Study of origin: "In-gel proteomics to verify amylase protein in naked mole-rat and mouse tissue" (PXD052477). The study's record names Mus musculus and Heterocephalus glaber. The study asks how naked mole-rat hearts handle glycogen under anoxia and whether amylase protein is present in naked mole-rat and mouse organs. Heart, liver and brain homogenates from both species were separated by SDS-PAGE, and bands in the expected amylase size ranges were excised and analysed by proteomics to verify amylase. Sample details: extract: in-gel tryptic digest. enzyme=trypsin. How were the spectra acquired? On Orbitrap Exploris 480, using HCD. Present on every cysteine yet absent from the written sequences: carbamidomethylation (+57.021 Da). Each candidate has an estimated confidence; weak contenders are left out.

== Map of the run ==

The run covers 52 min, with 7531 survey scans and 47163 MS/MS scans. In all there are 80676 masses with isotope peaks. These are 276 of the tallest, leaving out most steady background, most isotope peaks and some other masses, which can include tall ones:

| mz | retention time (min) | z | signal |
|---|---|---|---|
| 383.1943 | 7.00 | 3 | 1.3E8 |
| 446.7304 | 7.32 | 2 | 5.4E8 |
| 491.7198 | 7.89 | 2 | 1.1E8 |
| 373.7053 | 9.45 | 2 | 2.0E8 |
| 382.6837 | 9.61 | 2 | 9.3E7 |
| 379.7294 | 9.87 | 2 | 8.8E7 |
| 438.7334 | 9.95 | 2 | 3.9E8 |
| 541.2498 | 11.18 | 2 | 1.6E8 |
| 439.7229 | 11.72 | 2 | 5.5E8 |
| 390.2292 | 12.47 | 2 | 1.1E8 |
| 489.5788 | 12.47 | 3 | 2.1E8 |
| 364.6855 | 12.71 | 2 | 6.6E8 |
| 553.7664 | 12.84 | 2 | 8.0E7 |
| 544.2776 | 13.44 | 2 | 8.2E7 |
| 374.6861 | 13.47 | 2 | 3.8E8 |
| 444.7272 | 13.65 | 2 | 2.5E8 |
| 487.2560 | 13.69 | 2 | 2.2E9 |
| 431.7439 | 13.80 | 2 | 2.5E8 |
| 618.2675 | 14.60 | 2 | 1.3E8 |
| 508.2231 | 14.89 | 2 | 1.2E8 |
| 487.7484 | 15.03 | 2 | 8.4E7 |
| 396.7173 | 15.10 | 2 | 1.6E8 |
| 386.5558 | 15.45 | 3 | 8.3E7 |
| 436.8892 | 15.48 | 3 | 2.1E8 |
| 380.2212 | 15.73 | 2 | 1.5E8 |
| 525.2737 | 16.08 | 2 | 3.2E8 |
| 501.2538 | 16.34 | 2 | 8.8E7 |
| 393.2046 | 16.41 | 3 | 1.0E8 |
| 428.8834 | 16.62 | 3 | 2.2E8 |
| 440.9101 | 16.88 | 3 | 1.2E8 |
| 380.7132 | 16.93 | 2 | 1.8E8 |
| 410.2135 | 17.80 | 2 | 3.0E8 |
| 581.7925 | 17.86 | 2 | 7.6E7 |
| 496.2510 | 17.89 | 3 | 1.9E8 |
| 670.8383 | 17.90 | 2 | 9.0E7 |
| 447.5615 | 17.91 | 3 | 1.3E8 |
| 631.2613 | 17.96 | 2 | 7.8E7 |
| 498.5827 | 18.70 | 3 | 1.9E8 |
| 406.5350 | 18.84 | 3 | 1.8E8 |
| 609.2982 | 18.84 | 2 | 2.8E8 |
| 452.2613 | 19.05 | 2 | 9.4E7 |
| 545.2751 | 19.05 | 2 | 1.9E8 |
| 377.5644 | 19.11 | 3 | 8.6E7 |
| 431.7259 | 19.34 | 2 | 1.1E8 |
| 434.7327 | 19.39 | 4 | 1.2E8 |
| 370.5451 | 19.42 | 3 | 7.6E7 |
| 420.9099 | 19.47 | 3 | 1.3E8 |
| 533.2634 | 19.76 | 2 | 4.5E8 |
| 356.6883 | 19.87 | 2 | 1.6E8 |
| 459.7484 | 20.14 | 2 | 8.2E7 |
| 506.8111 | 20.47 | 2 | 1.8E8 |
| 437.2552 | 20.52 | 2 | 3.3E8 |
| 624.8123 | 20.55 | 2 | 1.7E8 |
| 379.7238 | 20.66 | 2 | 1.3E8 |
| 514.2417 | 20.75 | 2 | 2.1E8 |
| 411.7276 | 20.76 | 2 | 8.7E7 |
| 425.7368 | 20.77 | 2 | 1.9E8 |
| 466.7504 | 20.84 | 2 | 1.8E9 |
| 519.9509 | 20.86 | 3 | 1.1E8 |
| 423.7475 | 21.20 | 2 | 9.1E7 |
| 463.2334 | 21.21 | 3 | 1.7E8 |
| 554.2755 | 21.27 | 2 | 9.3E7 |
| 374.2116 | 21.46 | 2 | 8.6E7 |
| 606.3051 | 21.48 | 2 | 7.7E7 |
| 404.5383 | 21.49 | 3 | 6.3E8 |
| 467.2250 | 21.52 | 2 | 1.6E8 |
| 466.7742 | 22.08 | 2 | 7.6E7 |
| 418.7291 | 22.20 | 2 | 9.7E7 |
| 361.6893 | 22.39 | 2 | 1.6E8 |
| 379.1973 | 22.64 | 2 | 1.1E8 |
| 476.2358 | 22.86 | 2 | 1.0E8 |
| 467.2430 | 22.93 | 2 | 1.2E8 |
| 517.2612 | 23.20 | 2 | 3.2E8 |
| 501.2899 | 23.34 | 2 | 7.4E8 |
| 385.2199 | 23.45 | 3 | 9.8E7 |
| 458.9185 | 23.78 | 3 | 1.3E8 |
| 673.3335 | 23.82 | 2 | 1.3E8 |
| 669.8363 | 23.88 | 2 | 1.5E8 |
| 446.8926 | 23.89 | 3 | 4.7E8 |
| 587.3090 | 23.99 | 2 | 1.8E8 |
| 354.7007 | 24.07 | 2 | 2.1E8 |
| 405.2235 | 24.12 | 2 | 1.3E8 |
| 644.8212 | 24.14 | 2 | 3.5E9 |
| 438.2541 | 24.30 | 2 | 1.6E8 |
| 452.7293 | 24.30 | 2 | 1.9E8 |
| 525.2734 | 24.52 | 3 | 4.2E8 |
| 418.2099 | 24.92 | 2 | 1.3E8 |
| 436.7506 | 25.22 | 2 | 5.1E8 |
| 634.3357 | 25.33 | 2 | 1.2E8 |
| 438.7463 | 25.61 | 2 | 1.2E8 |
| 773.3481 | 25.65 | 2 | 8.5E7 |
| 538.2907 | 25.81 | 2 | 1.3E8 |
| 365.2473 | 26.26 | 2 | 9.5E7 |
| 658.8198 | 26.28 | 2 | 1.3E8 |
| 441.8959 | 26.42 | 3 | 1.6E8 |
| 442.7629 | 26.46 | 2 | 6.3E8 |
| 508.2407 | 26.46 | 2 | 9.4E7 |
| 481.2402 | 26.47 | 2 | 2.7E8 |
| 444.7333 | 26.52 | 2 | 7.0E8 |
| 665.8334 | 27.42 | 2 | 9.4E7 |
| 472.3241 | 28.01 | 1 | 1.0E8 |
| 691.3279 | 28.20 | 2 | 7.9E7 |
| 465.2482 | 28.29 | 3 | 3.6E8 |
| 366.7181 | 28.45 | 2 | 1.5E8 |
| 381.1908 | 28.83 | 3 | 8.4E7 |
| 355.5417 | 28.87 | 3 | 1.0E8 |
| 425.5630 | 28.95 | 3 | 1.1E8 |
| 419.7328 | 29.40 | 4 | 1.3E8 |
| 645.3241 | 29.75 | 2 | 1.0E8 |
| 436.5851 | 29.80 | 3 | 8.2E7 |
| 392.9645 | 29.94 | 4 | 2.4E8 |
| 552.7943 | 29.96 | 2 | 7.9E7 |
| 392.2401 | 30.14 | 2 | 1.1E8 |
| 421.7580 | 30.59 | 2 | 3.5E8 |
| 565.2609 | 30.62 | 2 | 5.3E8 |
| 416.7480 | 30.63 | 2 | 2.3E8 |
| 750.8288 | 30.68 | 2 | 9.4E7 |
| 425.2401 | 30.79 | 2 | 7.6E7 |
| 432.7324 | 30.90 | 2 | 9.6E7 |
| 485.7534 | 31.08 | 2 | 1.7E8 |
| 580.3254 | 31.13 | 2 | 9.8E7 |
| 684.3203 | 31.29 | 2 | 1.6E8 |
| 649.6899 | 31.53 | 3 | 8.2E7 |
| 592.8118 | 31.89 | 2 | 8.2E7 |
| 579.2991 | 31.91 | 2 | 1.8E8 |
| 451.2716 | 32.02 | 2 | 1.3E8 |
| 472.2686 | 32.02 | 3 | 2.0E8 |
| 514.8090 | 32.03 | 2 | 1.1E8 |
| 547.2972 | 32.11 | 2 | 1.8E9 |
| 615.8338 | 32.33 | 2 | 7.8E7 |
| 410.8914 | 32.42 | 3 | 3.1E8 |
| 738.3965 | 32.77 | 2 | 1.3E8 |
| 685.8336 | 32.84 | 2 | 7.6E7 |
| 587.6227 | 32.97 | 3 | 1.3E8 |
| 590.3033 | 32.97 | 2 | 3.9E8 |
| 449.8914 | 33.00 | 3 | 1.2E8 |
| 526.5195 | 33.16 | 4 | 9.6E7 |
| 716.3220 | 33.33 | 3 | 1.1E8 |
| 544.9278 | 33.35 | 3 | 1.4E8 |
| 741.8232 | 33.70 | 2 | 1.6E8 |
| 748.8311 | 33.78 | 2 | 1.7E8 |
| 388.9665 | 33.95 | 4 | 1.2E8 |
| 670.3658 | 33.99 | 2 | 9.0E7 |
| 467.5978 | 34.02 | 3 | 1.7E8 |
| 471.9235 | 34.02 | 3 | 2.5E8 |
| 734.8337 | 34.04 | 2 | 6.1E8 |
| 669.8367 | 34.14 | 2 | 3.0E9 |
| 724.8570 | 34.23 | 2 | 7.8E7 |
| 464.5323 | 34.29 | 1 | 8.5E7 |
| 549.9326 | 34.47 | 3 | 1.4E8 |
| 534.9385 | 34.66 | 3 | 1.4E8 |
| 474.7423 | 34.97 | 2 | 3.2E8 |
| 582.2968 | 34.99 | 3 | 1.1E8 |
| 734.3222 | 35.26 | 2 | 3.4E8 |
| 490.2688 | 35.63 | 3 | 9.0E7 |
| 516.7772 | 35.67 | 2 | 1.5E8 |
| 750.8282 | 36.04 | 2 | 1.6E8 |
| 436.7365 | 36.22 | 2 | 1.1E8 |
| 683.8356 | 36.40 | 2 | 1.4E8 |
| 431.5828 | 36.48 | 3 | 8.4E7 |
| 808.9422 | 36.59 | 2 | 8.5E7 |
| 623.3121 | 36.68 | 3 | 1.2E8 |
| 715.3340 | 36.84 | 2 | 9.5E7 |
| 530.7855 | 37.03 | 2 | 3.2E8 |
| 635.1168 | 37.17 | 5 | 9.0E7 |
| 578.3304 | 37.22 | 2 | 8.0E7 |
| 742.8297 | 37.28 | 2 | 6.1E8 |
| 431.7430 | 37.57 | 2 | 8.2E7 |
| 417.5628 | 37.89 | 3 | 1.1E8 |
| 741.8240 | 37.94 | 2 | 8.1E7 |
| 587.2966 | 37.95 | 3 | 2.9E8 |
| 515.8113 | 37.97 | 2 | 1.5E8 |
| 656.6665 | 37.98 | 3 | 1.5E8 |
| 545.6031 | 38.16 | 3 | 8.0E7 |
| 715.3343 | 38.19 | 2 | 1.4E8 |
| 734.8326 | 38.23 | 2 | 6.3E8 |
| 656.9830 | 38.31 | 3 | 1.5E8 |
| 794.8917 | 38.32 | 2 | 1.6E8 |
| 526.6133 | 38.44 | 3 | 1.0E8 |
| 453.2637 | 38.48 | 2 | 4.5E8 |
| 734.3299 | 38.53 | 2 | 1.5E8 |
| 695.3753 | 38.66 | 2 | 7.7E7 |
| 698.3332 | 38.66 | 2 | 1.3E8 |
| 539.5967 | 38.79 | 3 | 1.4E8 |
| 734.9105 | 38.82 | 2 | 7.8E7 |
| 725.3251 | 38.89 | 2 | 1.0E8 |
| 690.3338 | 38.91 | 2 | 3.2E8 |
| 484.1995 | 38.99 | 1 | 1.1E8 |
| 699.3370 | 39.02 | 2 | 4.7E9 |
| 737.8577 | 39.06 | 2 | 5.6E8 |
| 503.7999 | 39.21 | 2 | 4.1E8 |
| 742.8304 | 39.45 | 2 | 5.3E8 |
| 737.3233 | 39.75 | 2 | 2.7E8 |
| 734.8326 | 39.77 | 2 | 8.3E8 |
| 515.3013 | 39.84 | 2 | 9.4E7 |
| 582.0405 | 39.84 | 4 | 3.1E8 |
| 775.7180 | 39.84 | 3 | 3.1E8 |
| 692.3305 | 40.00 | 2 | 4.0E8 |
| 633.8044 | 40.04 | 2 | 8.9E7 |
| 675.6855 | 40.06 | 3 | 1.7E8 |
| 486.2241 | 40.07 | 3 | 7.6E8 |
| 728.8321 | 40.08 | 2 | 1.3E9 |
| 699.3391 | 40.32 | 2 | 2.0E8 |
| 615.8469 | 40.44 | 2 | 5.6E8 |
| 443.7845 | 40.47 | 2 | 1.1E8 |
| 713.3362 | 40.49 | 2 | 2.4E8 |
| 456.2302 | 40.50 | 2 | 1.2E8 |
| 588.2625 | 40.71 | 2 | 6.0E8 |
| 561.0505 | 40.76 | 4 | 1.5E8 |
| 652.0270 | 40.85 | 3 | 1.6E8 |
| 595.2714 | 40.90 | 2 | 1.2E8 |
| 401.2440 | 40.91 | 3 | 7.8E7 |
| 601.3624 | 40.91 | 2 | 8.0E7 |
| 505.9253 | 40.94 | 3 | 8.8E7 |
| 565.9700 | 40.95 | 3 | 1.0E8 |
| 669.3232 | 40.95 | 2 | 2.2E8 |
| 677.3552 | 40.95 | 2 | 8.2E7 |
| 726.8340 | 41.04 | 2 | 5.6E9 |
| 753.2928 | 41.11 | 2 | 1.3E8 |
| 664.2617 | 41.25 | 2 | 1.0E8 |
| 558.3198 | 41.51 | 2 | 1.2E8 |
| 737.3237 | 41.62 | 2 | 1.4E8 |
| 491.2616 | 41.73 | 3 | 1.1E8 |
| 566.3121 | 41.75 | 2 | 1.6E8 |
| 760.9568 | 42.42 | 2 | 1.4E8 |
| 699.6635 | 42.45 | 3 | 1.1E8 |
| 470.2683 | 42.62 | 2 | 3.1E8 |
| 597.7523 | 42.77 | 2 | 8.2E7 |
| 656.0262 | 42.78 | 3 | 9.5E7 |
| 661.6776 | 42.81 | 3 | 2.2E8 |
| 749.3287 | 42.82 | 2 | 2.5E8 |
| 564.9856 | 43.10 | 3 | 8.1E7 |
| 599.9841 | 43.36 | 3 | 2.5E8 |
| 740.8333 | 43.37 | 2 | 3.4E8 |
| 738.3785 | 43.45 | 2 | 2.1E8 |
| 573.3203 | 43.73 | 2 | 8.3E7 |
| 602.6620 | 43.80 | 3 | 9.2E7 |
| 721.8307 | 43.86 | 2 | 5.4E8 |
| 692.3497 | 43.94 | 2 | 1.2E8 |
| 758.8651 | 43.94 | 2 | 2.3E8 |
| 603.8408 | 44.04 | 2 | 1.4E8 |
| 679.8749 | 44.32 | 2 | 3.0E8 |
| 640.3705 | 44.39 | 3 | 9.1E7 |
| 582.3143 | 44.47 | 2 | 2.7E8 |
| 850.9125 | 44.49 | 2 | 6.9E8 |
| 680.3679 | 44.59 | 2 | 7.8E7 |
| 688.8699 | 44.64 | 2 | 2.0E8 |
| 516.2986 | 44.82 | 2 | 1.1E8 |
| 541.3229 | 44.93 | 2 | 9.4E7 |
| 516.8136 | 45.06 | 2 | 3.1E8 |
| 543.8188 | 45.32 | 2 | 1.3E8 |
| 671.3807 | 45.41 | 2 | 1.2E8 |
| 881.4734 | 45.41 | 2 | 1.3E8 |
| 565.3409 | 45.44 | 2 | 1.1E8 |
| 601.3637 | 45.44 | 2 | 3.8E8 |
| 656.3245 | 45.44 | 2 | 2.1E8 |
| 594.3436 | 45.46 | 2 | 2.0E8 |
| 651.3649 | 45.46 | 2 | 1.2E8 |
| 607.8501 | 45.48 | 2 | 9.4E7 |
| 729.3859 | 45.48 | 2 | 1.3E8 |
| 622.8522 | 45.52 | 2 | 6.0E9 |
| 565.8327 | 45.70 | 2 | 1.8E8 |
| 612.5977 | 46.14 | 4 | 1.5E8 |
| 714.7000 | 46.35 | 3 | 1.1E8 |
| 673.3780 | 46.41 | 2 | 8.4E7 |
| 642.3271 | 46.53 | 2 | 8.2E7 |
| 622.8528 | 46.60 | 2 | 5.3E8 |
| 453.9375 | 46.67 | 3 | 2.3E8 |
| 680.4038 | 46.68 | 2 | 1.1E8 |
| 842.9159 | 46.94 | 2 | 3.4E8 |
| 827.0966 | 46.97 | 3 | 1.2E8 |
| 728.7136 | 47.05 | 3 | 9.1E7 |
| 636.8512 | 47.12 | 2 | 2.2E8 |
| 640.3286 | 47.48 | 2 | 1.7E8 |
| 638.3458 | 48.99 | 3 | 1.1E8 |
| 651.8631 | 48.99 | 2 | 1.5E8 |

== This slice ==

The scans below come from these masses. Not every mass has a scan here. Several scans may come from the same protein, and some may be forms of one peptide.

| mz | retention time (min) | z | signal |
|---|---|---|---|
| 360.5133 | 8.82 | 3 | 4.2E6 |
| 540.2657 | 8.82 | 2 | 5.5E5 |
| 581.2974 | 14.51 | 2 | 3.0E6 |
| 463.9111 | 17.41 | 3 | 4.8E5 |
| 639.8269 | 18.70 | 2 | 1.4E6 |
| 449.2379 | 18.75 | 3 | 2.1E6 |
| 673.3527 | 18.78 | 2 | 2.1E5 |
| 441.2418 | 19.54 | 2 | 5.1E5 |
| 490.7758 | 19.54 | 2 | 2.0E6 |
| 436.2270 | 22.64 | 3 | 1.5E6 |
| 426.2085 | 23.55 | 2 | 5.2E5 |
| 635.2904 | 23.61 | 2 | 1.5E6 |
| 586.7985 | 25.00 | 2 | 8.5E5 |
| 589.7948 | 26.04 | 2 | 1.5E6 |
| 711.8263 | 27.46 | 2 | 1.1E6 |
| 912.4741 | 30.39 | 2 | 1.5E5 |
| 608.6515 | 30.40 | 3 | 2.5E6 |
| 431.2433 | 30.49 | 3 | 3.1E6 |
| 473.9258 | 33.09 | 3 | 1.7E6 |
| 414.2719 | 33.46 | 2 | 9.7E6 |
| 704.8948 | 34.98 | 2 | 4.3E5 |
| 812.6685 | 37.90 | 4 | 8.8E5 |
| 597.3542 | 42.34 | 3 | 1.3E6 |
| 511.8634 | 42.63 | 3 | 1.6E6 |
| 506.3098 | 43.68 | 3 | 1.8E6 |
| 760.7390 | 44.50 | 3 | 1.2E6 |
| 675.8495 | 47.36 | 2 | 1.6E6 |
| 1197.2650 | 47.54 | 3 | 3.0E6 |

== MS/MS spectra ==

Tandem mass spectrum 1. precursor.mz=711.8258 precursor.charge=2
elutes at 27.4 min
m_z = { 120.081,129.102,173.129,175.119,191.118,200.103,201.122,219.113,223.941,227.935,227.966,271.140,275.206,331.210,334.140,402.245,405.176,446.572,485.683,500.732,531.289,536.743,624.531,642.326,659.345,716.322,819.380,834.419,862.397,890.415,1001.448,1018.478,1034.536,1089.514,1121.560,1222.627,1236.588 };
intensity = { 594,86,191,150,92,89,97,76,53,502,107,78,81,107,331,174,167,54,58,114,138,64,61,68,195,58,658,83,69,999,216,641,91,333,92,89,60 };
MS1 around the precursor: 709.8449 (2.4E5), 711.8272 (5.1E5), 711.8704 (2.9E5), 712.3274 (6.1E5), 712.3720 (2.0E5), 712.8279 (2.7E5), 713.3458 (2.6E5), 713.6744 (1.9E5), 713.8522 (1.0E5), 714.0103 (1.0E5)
Peak annotations:
  890.415 y8
  819.380 y7
  1018.478 y9
  120.081 imm(F)
  1089.514 y10
  334.140 b3
  1001.448 y9-NH3
  659.345 y6
  402.245 y4
  405.176 b4
  175.119 y1
  531.289 y5
  500.732 y9-H2O++
  331.210 y3
  191.118 int. FA-CO
  200.103 int. AQ
  271.140 int. AQA
  219.113 int. FA
  642.326 y6-NH3
  536.743 y10-NH3++
  1236.588 y11
Suggested sequence: ADFAQACQEAGVR (prob. 0.99)

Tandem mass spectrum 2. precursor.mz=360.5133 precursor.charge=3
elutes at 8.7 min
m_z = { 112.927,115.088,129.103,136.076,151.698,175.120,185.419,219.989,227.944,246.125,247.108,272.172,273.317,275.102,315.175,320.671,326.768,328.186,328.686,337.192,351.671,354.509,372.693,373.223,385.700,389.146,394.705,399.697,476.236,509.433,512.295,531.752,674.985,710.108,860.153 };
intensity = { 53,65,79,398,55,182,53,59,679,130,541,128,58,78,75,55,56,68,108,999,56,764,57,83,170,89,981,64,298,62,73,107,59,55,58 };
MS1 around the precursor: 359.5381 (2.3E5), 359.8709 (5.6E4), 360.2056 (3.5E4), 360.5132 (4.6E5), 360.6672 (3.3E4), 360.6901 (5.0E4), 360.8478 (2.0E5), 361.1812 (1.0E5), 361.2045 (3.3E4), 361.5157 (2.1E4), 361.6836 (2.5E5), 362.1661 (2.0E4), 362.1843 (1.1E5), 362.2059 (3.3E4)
Peak annotations:
  337.192 y6++
  394.705 y7++
  354.509 prec-H2O+++
  136.076 imm(Y)
  476.236 y8++
  175.120 y1
  385.700 y7-H2O++
  272.172 y2
  389.146 b3-H2O
  373.223 y3
  275.102 b2-NH3
  512.295 y4-NH3
  328.186 y6-H2O++
Suggested sequence: QYDGSRTPR (prob. 0.99)

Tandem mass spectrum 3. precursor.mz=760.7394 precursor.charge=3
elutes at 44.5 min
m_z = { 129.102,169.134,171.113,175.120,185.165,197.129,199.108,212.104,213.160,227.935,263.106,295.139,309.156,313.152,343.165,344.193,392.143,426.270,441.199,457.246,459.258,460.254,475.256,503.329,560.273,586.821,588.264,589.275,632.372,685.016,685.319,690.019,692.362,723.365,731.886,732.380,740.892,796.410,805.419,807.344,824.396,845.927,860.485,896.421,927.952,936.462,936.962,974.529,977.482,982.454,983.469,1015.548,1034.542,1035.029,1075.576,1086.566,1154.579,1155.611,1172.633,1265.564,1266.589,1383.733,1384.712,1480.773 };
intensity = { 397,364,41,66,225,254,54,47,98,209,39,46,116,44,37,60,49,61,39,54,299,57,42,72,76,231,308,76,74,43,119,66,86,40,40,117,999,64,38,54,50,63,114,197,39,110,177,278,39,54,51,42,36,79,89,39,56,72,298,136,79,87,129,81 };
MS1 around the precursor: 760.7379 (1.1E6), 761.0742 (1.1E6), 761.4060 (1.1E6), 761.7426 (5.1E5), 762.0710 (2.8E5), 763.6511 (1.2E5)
Peak annotations:
  740.892 y13++
  169.134 int. VP-CO
  588.264 int. PVFDE
  1172.633 y10
  974.529 y8
  197.129 int. VP
  586.821 y10++
  185.165 a2
  936.962 y16++ isotope
  685.319 int. PVFDEP
  732.380 y13-NH3++
  309.156 int. PPN
  860.485 y7
  936.462 y16++
  213.160 b2
  1075.576 y9
  1383.733 y12
  692.362 y12++
  1480.773 y13
  632.372 y5
  1155.611 y10-NH3
  503.329 y4
  690.019 y18+++
  175.120 y1
  796.410 y14-H2O++
  199.108 int. PT
  392.143 int. FDE
  212.104 int. PN
  295.139 int. NPT-H2O
  313.152 int. NPT
  171.113 int. PT-CO
  731.886 y13-H2O++
  263.106 int. FD
  977.482 y17-NH3++
  927.952 y16-NH3++
  805.419 y14++
Suggested sequence: IVPVFDEPPNPTNVEESLKR (prob. 0.90)

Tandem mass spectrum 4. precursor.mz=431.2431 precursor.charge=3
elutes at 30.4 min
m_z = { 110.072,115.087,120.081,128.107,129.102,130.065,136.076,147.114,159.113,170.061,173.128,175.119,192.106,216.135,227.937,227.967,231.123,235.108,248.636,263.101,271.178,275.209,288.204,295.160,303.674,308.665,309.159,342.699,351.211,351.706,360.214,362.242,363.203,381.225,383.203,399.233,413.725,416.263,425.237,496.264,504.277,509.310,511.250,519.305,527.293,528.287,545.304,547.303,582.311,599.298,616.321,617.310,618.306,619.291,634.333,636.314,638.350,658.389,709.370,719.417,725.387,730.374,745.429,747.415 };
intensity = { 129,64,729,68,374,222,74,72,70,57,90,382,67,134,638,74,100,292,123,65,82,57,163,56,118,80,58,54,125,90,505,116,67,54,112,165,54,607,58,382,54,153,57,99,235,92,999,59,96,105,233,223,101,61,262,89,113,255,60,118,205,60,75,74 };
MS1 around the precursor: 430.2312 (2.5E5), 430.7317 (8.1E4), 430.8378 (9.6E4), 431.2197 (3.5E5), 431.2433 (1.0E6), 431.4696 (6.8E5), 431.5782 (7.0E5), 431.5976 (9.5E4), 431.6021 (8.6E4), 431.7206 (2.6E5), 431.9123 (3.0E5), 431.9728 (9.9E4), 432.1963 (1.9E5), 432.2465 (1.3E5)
Peak annotations:
  545.304 y4
  120.081 imm(F)
  416.263 y3
  175.119 y1
  235.108 int. FS
  634.333 b5
  658.389 y5
  527.293 y4-H2O
  616.321 b5-H2O
  617.310 b5-NH3
  399.233 y3-NH3
  288.204 y2
  719.417 a6
  383.203 b3-NH3
  519.305 a4
  582.311 y9++
  271.178 y2-NH3
  308.665 b5-H2O++
  745.429 y6
  747.415 b6
  192.106 b3-NH3++
  263.101 int. DF
  547.303 b4
  309.159 b5-NH3++
  425.237 prec-H2O+++
Suggested sequence: KRDFSLEQLR (prob. 0.99)

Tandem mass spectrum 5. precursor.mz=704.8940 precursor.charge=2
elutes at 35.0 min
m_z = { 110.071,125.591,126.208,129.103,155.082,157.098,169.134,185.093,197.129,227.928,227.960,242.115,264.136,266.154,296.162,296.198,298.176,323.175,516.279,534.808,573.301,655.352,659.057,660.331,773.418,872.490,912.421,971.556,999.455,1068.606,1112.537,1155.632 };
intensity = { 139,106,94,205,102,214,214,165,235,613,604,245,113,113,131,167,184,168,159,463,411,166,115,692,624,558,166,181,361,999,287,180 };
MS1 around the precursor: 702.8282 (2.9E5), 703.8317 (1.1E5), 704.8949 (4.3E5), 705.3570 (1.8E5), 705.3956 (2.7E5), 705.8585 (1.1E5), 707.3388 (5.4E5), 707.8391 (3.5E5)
Peak annotations:
  1068.606 y12
  660.331 y8
  773.418 y9
  872.490 y10
  534.808 y12++
  573.301 y7
  242.115 int. GPS
  197.129 int. PV
  169.134 int. PV-CO
  157.098 b2
  129.103 a2
  971.556 y11
  1155.632 y13
  323.175 b4-H2O
  296.198 int. PVV
  185.093 int. PS
  516.279 y6
  155.082 int. GP
Suggested sequence: VGPSPVVLSGPSGAGK (prob. 0.99)

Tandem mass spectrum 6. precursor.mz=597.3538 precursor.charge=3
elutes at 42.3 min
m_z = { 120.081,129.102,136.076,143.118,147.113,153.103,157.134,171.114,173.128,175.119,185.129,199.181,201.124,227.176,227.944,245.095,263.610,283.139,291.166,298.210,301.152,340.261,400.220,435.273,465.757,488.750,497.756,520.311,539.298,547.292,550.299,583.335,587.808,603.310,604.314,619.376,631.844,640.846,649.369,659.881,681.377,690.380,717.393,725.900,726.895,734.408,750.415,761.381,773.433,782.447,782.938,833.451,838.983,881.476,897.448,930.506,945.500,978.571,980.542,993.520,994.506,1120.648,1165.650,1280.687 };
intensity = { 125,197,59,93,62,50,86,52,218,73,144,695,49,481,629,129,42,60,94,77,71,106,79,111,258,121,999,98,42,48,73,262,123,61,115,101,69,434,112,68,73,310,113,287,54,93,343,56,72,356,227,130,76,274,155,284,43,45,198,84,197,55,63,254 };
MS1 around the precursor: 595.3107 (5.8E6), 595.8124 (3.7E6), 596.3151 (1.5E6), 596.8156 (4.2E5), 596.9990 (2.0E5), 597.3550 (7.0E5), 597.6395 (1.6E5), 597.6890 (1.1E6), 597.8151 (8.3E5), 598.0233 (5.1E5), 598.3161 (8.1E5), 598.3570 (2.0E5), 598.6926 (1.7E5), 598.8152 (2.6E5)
Peak annotations:
  199.181 a2
  227.176 b2
  640.846 y12++
  782.447 y15++
  690.380 y13++
  725.900 y14++
  881.476 y8
  583.335 y11++
  1280.687 y12
  173.128 int. VT-CO
  980.542 y9
  129.102 y1-H2O
  185.129 int. LA
  120.081 imm(F)
  717.393 y14-NH3++
  340.261 b3
  619.376 y6
  520.311 y5
  291.166 y3
  734.408 y7
  143.118 int. AV-CO
  157.134 int. LA-CO
  400.220 int. VN[+0.9840]GK
  298.210 int. LLA
  838.983 y16++
  681.377 y13-H2O++
  773.433 y15-H2O++
  301.152 int. N[+0.9840]GK
  631.844 y12-H2O++
  1165.650 y11
  147.113 y1
  171.114 int. AV
  201.124 int. VT
Suggested sequence: ILLAVN[+0.9840]GKVFDVTKGSK (prob. 0.99)

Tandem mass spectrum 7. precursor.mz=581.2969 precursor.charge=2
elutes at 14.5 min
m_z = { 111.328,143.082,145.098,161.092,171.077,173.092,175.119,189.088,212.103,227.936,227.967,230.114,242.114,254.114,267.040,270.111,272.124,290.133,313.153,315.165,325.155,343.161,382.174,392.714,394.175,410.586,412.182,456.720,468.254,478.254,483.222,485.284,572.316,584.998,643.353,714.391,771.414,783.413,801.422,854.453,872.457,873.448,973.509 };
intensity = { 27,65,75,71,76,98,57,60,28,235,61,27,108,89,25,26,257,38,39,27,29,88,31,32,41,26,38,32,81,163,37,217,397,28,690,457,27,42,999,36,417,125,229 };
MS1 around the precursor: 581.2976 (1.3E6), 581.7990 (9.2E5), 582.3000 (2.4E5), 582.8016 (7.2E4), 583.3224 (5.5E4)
Peak annotations:
  801.422 y8
  643.353 y6
  714.391 y7
  872.457 y9
  572.316 y5
  272.124 b3-H2O
  973.509 y10
  485.284 y4
  478.254 y10-H2O++
  173.092 int. TA
  343.161 b4-H2O
  468.254 y4-NH3
  171.077 b2-H2O
  145.098 int. TA-CO
  161.092 a2
  143.082 int. AA
  189.088 b2
  175.119 y1
  783.413 y8-H2O
  290.133 b3
  854.453 y9-H2O
  212.103 int. PN
  230.114 int. ASA
Suggested sequence: TSTASAASPNVR (prob. 0.99)

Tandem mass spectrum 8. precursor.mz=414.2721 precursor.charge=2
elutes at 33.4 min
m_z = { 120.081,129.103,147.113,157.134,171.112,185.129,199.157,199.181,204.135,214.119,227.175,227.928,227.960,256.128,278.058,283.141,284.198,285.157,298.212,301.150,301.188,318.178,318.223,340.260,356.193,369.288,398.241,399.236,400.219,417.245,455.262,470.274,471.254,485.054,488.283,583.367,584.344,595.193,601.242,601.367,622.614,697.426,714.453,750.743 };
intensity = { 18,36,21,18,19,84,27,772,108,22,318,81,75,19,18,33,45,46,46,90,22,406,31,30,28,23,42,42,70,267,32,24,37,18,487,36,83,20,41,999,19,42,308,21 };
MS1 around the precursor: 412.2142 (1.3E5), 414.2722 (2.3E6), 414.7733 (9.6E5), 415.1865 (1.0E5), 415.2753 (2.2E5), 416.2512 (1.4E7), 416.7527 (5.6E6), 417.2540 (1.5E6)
Against scan 6, this peptide measures about 962.51 Da lighter. Recurring here: that scan's b2, b3 and y1. Moved by the same mass, divided by the ion's charge: that scan's y12 to 318.178 (y3 here), y15++ to 301.188 (y6++ here).
Peak annotations:
  601.367 y6
  199.181 a2
  488.283 y5
  318.178 y3
  227.175 b2
  714.453 y7
  417.245 y4
  204.135 y2
  301.150 y3-NH3
  185.129 int. LA
  584.344 y6-NH3
  400.219 y4-NH3
  298.212 int. LLA
  285.157 int. AVN
  284.198 int. LAV
  398.241 int. LAVN
  697.426 y7-NH3
  399.236 y4-H2O
  471.254 y5-NH3
  129.103 y1-H2O
  340.260 b3
  214.119 int. VN
  301.188 y6++
  147.113 y1
  171.112 int. AV
  157.134 int. LA-CO
Suggested sequence: ILLAVNGK (prob. 0.99)

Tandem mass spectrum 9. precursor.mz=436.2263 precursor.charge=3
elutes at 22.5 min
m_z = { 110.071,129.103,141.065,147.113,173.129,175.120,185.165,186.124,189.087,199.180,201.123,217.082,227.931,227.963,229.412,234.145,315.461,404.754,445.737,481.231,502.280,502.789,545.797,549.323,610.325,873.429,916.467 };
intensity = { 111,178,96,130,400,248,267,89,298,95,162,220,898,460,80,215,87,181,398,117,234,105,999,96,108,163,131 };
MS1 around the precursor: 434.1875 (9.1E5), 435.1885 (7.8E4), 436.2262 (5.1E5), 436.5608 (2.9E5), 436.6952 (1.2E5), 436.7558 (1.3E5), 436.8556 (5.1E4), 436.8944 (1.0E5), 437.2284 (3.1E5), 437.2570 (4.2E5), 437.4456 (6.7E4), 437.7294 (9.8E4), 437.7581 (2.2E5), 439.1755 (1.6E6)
Peak annotations: -
Suggested sequence: unknown

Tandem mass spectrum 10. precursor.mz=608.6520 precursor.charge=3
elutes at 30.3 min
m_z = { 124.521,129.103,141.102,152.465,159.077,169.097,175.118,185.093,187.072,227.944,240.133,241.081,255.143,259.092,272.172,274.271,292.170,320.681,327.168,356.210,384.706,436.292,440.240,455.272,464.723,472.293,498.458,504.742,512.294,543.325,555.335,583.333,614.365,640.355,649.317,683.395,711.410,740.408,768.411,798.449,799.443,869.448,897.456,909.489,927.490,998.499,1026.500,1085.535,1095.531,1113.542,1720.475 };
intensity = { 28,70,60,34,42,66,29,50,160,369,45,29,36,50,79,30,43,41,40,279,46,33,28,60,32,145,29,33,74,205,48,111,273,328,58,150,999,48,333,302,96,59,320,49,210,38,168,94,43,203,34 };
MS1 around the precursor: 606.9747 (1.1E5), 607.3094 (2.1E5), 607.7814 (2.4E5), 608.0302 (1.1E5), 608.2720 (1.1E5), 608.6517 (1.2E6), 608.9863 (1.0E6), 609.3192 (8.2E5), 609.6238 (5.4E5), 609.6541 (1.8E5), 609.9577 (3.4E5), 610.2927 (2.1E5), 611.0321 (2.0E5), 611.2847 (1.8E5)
Peak annotations:
  711.410 y7
  768.411 b10
  640.355 b8
  897.456 b11
  798.449 y8
  356.210 y7++
  614.365 y6
  927.490 y9
  543.325 y5
  1113.542 b13
  1026.500 b12
  187.072 int. GE
  472.293 y4
  583.333 b7
  1085.535 a13
  272.172 y2
  512.294 b6
  169.097 int. PA
  141.102 int. PA-CO
  455.272 b5
  185.093 int. SP
  259.092 int. EE
  909.489 y9-H2O
  555.335 a7
  384.706 b10++
  240.133 int. PAA
  1095.531 b13-H2O
  292.170 b7++
  159.077 int. AS
  320.681 b8++
  327.168 int. SPAA
  998.499 a12
  255.143 y2-NH3
  504.742 b12-H2O++
  175.118 y1
  241.081 int. EE-H2O
Suggested sequence: RGLGAGAGAGEESPAASLPR (prob. 0.99)

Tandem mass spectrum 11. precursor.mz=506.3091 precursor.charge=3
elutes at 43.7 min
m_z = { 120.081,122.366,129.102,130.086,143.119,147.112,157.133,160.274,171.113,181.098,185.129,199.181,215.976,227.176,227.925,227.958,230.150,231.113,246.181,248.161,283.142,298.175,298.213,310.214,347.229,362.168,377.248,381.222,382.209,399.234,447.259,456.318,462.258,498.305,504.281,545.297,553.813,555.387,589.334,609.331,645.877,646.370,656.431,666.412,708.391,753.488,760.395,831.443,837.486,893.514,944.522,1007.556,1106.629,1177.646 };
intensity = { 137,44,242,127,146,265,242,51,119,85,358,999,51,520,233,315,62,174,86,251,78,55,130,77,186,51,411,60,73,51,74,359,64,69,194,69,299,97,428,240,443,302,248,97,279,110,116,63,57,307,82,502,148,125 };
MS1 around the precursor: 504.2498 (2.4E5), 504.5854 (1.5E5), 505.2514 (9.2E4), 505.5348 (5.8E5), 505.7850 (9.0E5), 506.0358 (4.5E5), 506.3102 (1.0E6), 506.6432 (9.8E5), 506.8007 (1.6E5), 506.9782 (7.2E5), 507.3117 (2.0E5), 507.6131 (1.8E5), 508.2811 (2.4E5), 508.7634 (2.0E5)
Against scan 8, this peptide measures about 689.38 Da heavier. Shared peaks include that scan's b2 and y1. Shifted by that mass, divided by the ion's charge: scan 8's y2 to 893.514 (y8 here), y3 to 1007.556 (y9 here), y4 to 1106.629 (y10 here), y5 to 1177.646 (y11 here), y6++ to 645.877 (y12++ here).
Peak annotations:
  199.181 a2
  227.176 b2
  1007.556 y9
  645.877 y12++
  589.334 y11++
  185.129 int. LA
  893.514 y8
  553.813 y10++
  708.391 y6
  147.112 y1
  248.161 y2
  129.102 y1-H2O
  157.133 int. LA-CO
  609.331 y5
  504.281 y9++
  347.229 y3
  1106.629 y10
  143.119 int. AV-CO
  120.081 imm(F)
  298.213 int. LLA
  130.086 y1-NH3
  1177.646 y11
  171.113 int. AV
  447.259 y8++
  545.297 y10-NH3++
  462.258 y4
  230.150 y2-H2O
  399.234 int. VNGK
Suggested sequence: ILLAVNGKVFDVTK (prob. 0.99)

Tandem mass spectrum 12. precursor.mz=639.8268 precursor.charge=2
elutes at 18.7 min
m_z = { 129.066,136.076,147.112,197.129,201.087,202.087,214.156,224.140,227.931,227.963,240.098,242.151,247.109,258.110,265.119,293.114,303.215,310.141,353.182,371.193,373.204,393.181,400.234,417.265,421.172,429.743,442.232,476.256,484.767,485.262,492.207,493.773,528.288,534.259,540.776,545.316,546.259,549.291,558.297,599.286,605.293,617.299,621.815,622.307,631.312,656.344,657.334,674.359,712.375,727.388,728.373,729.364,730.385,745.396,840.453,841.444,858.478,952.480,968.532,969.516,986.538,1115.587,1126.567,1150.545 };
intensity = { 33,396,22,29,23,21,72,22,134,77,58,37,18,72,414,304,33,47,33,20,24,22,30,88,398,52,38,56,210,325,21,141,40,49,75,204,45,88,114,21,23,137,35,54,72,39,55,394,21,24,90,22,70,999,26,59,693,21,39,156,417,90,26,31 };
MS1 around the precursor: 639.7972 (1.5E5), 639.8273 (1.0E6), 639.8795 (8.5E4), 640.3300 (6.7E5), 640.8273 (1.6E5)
Peak annotations:
  136.076 imm(Y)
  674.359 y5
  545.316 y4
  631.312 prec-NH3++
  476.256 b4
  657.334 y5-NH3
  528.288 y4-NH3
  656.344 y5-H2O
  303.215 y2
  1150.545 y9
  605.293 b5
  147.112 y1
Suggested sequence: KYSPEENQRK (prob. 0.55)

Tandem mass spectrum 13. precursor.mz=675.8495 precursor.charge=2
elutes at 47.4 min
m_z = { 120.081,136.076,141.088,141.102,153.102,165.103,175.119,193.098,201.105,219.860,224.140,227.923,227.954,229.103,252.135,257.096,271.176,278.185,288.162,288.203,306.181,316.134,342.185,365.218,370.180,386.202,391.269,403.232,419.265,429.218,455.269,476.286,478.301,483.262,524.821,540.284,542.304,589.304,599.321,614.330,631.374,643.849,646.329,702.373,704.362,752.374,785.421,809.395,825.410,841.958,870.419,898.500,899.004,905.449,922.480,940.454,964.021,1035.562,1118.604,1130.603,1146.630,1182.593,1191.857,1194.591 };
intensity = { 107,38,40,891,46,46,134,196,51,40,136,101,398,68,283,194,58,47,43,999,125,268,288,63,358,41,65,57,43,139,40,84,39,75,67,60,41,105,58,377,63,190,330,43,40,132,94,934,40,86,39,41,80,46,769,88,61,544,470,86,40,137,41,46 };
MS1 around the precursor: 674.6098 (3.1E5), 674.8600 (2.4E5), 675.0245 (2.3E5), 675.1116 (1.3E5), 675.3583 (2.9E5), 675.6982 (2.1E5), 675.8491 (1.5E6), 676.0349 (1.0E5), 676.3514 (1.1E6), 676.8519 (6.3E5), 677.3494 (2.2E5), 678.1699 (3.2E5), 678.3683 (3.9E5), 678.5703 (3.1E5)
Peak annotations:
  288.203 y2
  809.395 y6
  922.480 y7
  429.218 b4
  175.119 y1
  752.374 y5
  589.304 y4
  229.103 b2
  271.176 y2-NH3
  599.321 b6
  403.232 y3
  201.105 a2
  905.449 y7-NH3
  542.304 b5
  386.202 y3-NH3
  136.076 imm(Y)
Suggested sequence: MPVTLGYWDIR (prob. 0.99)

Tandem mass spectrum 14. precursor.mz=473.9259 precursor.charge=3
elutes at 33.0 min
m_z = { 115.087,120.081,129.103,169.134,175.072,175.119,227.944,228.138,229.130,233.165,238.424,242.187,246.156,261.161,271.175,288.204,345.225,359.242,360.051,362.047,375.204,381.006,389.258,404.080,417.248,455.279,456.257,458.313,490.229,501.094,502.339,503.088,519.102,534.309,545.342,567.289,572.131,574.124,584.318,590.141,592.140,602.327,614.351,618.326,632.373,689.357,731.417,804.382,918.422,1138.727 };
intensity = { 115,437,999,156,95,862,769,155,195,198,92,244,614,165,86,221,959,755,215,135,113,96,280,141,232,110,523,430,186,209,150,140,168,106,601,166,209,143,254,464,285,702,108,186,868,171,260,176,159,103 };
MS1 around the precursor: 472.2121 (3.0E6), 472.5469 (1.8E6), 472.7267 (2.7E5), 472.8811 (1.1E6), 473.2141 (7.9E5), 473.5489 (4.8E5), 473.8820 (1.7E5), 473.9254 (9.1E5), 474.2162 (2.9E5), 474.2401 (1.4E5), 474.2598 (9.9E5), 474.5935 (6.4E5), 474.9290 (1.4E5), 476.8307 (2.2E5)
Peak annotations:
  345.225 y3
  175.119 y1
  602.327 y5
  246.156 y2
  456.257 y4-NH3
  120.081 imm(F)
  389.258 b3
  731.417 b6
  584.318 y5-H2O
  242.187 b2
  229.130 y2-NH3
  490.229 int. FLND
  804.382 y7
  689.357 y6
  918.422 y8
  502.339 b4
  375.204 int. FLN
Suggested sequence: LKFLNDSEQVAR (prob. 0.99)

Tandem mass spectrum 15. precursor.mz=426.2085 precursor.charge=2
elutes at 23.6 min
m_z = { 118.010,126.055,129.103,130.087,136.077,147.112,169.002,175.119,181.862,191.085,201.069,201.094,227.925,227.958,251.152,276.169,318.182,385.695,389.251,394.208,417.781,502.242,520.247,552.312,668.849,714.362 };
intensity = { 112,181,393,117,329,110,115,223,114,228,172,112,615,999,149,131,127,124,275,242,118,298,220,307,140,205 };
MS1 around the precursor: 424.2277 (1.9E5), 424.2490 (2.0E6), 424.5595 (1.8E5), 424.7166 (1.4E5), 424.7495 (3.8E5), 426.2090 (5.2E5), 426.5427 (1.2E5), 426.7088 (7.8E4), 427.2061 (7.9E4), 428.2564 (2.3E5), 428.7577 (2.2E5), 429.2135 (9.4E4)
Peak annotations: -
Suggested sequence: unknown

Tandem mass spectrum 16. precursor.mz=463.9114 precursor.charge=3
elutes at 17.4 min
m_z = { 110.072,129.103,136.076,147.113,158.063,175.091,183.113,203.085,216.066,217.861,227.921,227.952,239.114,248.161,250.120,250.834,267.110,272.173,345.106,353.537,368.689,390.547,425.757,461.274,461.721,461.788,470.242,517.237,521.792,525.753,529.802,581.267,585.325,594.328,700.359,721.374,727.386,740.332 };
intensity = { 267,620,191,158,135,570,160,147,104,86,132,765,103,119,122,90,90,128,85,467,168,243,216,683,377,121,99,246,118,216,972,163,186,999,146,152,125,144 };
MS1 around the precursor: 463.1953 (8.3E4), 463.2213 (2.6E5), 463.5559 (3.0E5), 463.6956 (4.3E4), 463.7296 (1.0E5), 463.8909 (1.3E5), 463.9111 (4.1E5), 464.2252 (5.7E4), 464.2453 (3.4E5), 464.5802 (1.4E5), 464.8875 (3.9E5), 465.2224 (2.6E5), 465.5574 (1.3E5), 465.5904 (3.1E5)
Peak annotations: -
Suggested sequence: not identified

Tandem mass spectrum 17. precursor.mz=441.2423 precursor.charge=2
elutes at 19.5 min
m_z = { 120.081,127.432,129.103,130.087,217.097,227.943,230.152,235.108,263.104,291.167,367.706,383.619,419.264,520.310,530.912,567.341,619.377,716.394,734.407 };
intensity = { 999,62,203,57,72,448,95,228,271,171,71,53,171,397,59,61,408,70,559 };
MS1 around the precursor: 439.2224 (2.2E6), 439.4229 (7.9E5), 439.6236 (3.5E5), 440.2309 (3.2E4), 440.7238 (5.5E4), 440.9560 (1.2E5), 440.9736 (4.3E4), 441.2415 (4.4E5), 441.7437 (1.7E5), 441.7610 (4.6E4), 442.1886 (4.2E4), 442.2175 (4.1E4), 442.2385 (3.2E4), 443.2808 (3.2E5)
Against scan 6, the neutral mass is about 908.57 Da lighter. Shared peaks include that scan's y3, y5, y6 and y7.
Peak annotations:
  120.081 imm(F)
  734.407 y7
  619.377 y6
  520.310 y5
  263.104 b2
  235.108 a2
  129.103 y1-H2O
  291.167 y3
  419.264 y4
  230.152 int. TK
  367.706 y7++
  716.394 y7-H2O
  130.087 y1-NH3
Suggested sequence: FDVTKGSK (prob. 0.99)

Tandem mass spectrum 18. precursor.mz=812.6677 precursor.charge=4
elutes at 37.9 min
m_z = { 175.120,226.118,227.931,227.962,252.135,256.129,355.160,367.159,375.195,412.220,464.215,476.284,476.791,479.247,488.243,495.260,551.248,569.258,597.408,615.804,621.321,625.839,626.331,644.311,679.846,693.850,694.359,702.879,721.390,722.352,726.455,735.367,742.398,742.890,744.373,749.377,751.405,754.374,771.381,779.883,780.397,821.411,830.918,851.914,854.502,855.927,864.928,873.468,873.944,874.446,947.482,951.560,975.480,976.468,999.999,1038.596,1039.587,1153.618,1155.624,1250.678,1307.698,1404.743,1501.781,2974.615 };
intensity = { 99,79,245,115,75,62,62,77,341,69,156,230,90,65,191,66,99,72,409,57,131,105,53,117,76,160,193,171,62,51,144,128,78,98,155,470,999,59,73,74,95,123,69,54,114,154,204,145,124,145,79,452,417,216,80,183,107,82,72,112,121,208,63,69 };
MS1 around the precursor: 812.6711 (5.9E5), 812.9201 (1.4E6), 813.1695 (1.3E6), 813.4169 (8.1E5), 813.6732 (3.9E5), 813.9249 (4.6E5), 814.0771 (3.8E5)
Peak annotations:
  751.405 y14++
  749.377 b7
  951.560 y8
  975.480 b9
  597.408 y5
  375.195 b7++
  476.284 y8++
  1404.743 y13
  864.928 b18-H2O++
  694.359 y13-NH3++
  488.243 b9++
  1038.596 y9
  702.879 y13++
  693.850 b14++
  464.215 int. PPGPD
  744.373 b15++
  874.446 b18++ isotope
  726.455 y6
  621.321 b6
  735.367 b15-H2O++
  873.944 b18++
  821.411 b17-H2O++
  1307.698 y12
  644.311 b13++
  854.502 y7
  1250.678 y11
  625.839 y11++
  551.248 int. PPGPDS
  175.120 y1
  742.890 y14-NH3++
  1153.618 y10
  226.118 int. QP
  947.482 a9
  742.398 y14-H2O++
  367.159 int. PGPD
  252.135 int. PPG
  779.883 b16++
  771.381 b16-NH3++
  412.220 int. PGTGV
  479.247 b4
  1501.781 y14
  721.390 a7
  256.129 int. PGT
  355.160 int. QPE
  615.804 b12++
Suggested sequence: HRGQAAQPEPGTGVTATSPPGPDSPQEPLVLR (prob. 0.99)

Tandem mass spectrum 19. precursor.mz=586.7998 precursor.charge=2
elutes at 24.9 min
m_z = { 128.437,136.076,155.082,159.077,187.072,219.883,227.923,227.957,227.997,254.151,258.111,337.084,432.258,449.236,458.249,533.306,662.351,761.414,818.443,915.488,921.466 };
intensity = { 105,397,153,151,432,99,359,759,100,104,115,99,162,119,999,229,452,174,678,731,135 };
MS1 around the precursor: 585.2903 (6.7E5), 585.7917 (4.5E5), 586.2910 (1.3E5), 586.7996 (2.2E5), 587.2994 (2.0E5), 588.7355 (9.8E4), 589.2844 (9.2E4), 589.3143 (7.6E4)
Peak annotations:
  458.249 y9++
  915.488 y9
  818.443 y8
  662.351 y6
  187.072 b2
  533.306 y5
  761.414 y7
  432.258 y4
  155.082 int. PG
  159.077 a2
  449.236 y9-H2O++
  258.111 b3
  254.151 int. PGV
Suggested sequence: GEAPGVETSGLR (prob. 0.99)

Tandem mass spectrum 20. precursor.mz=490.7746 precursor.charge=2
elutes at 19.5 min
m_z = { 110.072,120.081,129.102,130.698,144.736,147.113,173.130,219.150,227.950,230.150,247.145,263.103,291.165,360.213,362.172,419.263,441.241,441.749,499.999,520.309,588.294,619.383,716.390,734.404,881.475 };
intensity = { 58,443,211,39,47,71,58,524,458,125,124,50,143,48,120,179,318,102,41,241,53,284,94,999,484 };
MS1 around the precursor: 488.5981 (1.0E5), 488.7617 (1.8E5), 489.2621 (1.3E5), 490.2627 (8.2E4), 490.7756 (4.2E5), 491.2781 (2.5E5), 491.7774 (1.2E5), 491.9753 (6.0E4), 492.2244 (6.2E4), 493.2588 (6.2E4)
Against scan 17, the neutral mass is about 99.06 Da heavier. The two peak together, so the shorter may have broken off the longer in the ion source. The peaks in common include that scan's y3, y4, y5, y6 and y7. Moved by the same mass: that scan's b2 to 362.172 (b3 here).
Peak annotations:
  734.404 y7
  219.150 a2
  881.475 y8
  120.081 imm(F)
  441.241 y8++
  619.383 y6
  520.309 y5
  129.102 y1-H2O
  419.263 y4
  291.165 y3
  230.150 int. TK
  247.145 b2
  362.172 b3
  716.390 y7-H2O
  147.113 y1
  263.103 int. FD
Suggested sequence: VFDVTKGSK (prob. 0.99)

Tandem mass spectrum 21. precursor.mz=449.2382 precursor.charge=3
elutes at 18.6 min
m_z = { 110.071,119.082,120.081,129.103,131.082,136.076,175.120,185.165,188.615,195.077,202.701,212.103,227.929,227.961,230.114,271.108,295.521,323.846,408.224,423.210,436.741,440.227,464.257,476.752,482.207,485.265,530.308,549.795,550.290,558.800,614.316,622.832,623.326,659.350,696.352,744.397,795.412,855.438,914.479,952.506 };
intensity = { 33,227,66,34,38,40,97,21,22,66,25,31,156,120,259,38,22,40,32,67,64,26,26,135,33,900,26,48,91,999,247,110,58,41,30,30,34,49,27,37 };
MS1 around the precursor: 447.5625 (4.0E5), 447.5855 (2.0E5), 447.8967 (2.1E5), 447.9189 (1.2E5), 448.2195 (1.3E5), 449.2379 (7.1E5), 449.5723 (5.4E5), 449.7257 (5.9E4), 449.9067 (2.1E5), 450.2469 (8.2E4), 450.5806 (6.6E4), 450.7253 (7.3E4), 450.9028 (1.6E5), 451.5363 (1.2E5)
Peak annotations:
  558.800 y9++
  485.265 y8++
  230.114 b2
  614.316 y10-NH3++
  476.752 y8-NH3++
  622.832 y10++
  175.120 y1
  550.290 y9-NH3++
  120.081 imm(F)
  436.741 y7++
  855.438 y7-NH3
  549.795 y9-H2O++
  659.350 y5
  323.846 y8+++
  952.506 y8-NH3
  408.224 y6++
  212.103 b2-H2O
  530.308 y4
  440.227 int. PGRE
Suggested sequence: TQFPGREQQVR (prob. 0.99)

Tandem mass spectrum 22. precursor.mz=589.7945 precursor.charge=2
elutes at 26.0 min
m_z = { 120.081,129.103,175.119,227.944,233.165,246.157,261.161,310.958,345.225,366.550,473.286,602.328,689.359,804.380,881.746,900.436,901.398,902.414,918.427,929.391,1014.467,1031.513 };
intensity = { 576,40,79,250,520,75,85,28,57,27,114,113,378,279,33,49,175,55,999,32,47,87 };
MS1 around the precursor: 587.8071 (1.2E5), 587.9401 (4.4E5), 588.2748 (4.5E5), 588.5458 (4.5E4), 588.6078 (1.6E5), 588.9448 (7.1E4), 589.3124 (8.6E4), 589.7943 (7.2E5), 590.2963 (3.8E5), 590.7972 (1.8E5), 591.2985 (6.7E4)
Against scan 14, this peptide measures about 241.18 Da lighter. Recurring here: that scan's y1, y2, y3, y5, y6, y7 and y8. Shifted by that mass: scan 14's b4 to 261.161 (b2 here).
Peak annotations:
  918.427 y8
  120.081 imm(F)
  233.165 a2
  689.359 y6
  804.380 y7
  901.398 y8-NH3
  473.286 y4
  602.328 y5
  1031.513 y9
  261.161 b2
  175.119 y1
  246.157 y2
  345.225 y3
Suggested sequence: FLNDSEQVAR (prob. 0.99)

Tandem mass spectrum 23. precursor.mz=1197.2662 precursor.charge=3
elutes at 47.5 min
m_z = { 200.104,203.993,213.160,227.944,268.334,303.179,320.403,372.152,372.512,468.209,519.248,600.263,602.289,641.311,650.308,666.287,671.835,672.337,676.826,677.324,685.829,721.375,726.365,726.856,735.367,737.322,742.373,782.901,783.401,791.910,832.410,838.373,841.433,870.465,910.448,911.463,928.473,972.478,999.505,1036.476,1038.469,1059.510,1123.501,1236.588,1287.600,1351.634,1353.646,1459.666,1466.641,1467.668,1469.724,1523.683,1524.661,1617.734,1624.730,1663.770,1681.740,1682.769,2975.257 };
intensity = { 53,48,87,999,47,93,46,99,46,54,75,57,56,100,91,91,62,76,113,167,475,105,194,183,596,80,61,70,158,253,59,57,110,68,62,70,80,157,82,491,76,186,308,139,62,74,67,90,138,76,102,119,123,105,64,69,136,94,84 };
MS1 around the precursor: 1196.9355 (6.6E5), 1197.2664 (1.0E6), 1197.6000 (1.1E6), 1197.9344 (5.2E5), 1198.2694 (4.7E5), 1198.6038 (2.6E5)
Peak annotations: -
Suggested sequence: unassigned

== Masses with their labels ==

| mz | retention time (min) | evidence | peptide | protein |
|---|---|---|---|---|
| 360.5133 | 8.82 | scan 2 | QYDGSRTPR | Pgrmc2 |
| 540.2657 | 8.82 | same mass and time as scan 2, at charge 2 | QYDGSRTPR | Pgrmc2 |
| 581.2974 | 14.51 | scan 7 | TSTASAASPNVR | Pyruvate carboxylase (A0A0P6J6H5) |
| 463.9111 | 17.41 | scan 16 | unknown | - |
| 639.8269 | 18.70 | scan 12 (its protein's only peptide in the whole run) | KYSPEENQRK (uncertain) | LOW QUALITY PROTEIN: ewing's tumor-associated antigen 1-like (A0AAX6RU44), if the peptide is right (rests on one peptide) |
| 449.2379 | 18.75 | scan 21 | TQFPGREQQVR | Tmub1 |
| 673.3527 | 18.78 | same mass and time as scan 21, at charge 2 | TQFPGREQQVR | Tmub1 |
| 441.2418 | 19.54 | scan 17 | FDVTKGSK | Pgrmc2 |
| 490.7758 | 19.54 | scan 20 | VFDVTKGSK | Pgrmc2 |
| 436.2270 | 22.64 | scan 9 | unknown | - |
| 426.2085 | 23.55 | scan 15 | unknown | - |
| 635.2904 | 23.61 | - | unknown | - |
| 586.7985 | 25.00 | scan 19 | GEAPGVETSGLR | Tmub1 |
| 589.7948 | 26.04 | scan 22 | FLNDSEQVAR | Tmub1 |
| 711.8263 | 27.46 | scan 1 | ADFAQACQEAGVR | Pyruvate carboxylase (A0A0P6J6H5) |
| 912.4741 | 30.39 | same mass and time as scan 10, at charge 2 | RGLGAGAGAGEESPAASLPR | Pgrmc2 |
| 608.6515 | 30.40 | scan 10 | RGLGAGAGAGEESPAASLPR | Pgrmc2 |
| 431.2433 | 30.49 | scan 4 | KRDFSLEQLR | Pgrmc2 |
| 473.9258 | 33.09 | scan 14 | LKFLNDSEQVAR | Tmub1 |
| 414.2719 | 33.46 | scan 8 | ILLAVNGK | Pgrmc2 (or a close relative) |
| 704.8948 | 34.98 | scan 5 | VGPSPVVLSGPSGAGK | Guk1 |
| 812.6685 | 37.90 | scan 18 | HRGQAAQPEPGTGVTATSPPGPDSPQEPLVLR | Tmub1 |
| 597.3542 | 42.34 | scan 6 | ILLAVN[+0.9840]GKVFDVTKGSK | Pgrmc2 |
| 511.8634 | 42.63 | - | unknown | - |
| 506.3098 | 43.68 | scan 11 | ILLAVNGKVFDVTK | Pgrmc2 |
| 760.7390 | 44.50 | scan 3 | IVPVFDEPPNPTNVEESLKR | Tropomodulin-3 (G5C9D6) |
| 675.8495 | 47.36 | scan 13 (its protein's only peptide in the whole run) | MPVTLGYWDIR | Gstm6 (rests on one peptide) |
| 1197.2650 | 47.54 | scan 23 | unknown | - |

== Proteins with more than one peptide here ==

- Scans 1 and 7: 2 peptides of Pyruvate carboxylase (PC, A0A0P6J6H5, Heterocephalus glaber). These scans cover residues 19-30 and 125-137 of its 1178 residues.
- Scans 2, 4, 6, 8, 10, 11, 17 and 20: 8 peptides of Membrane-associated progesterone receptor component 2 (Pgrmc2, A0AAX6PMD5, Heterocephalus glaber). These scans cover residues 78-97 and 100-135 of its 223 residues. 1 of the peptides could also come from a close relative.
- Scans 14, 18, 19, 21 and 22: 5 peptides of Transmembrane and ubiquitin-like domain-containing protein 1 (Tmub1, G5AMT3, Heterocephalus glaber). These scans cover residues 64-119 and 132-142 of its 247 residues.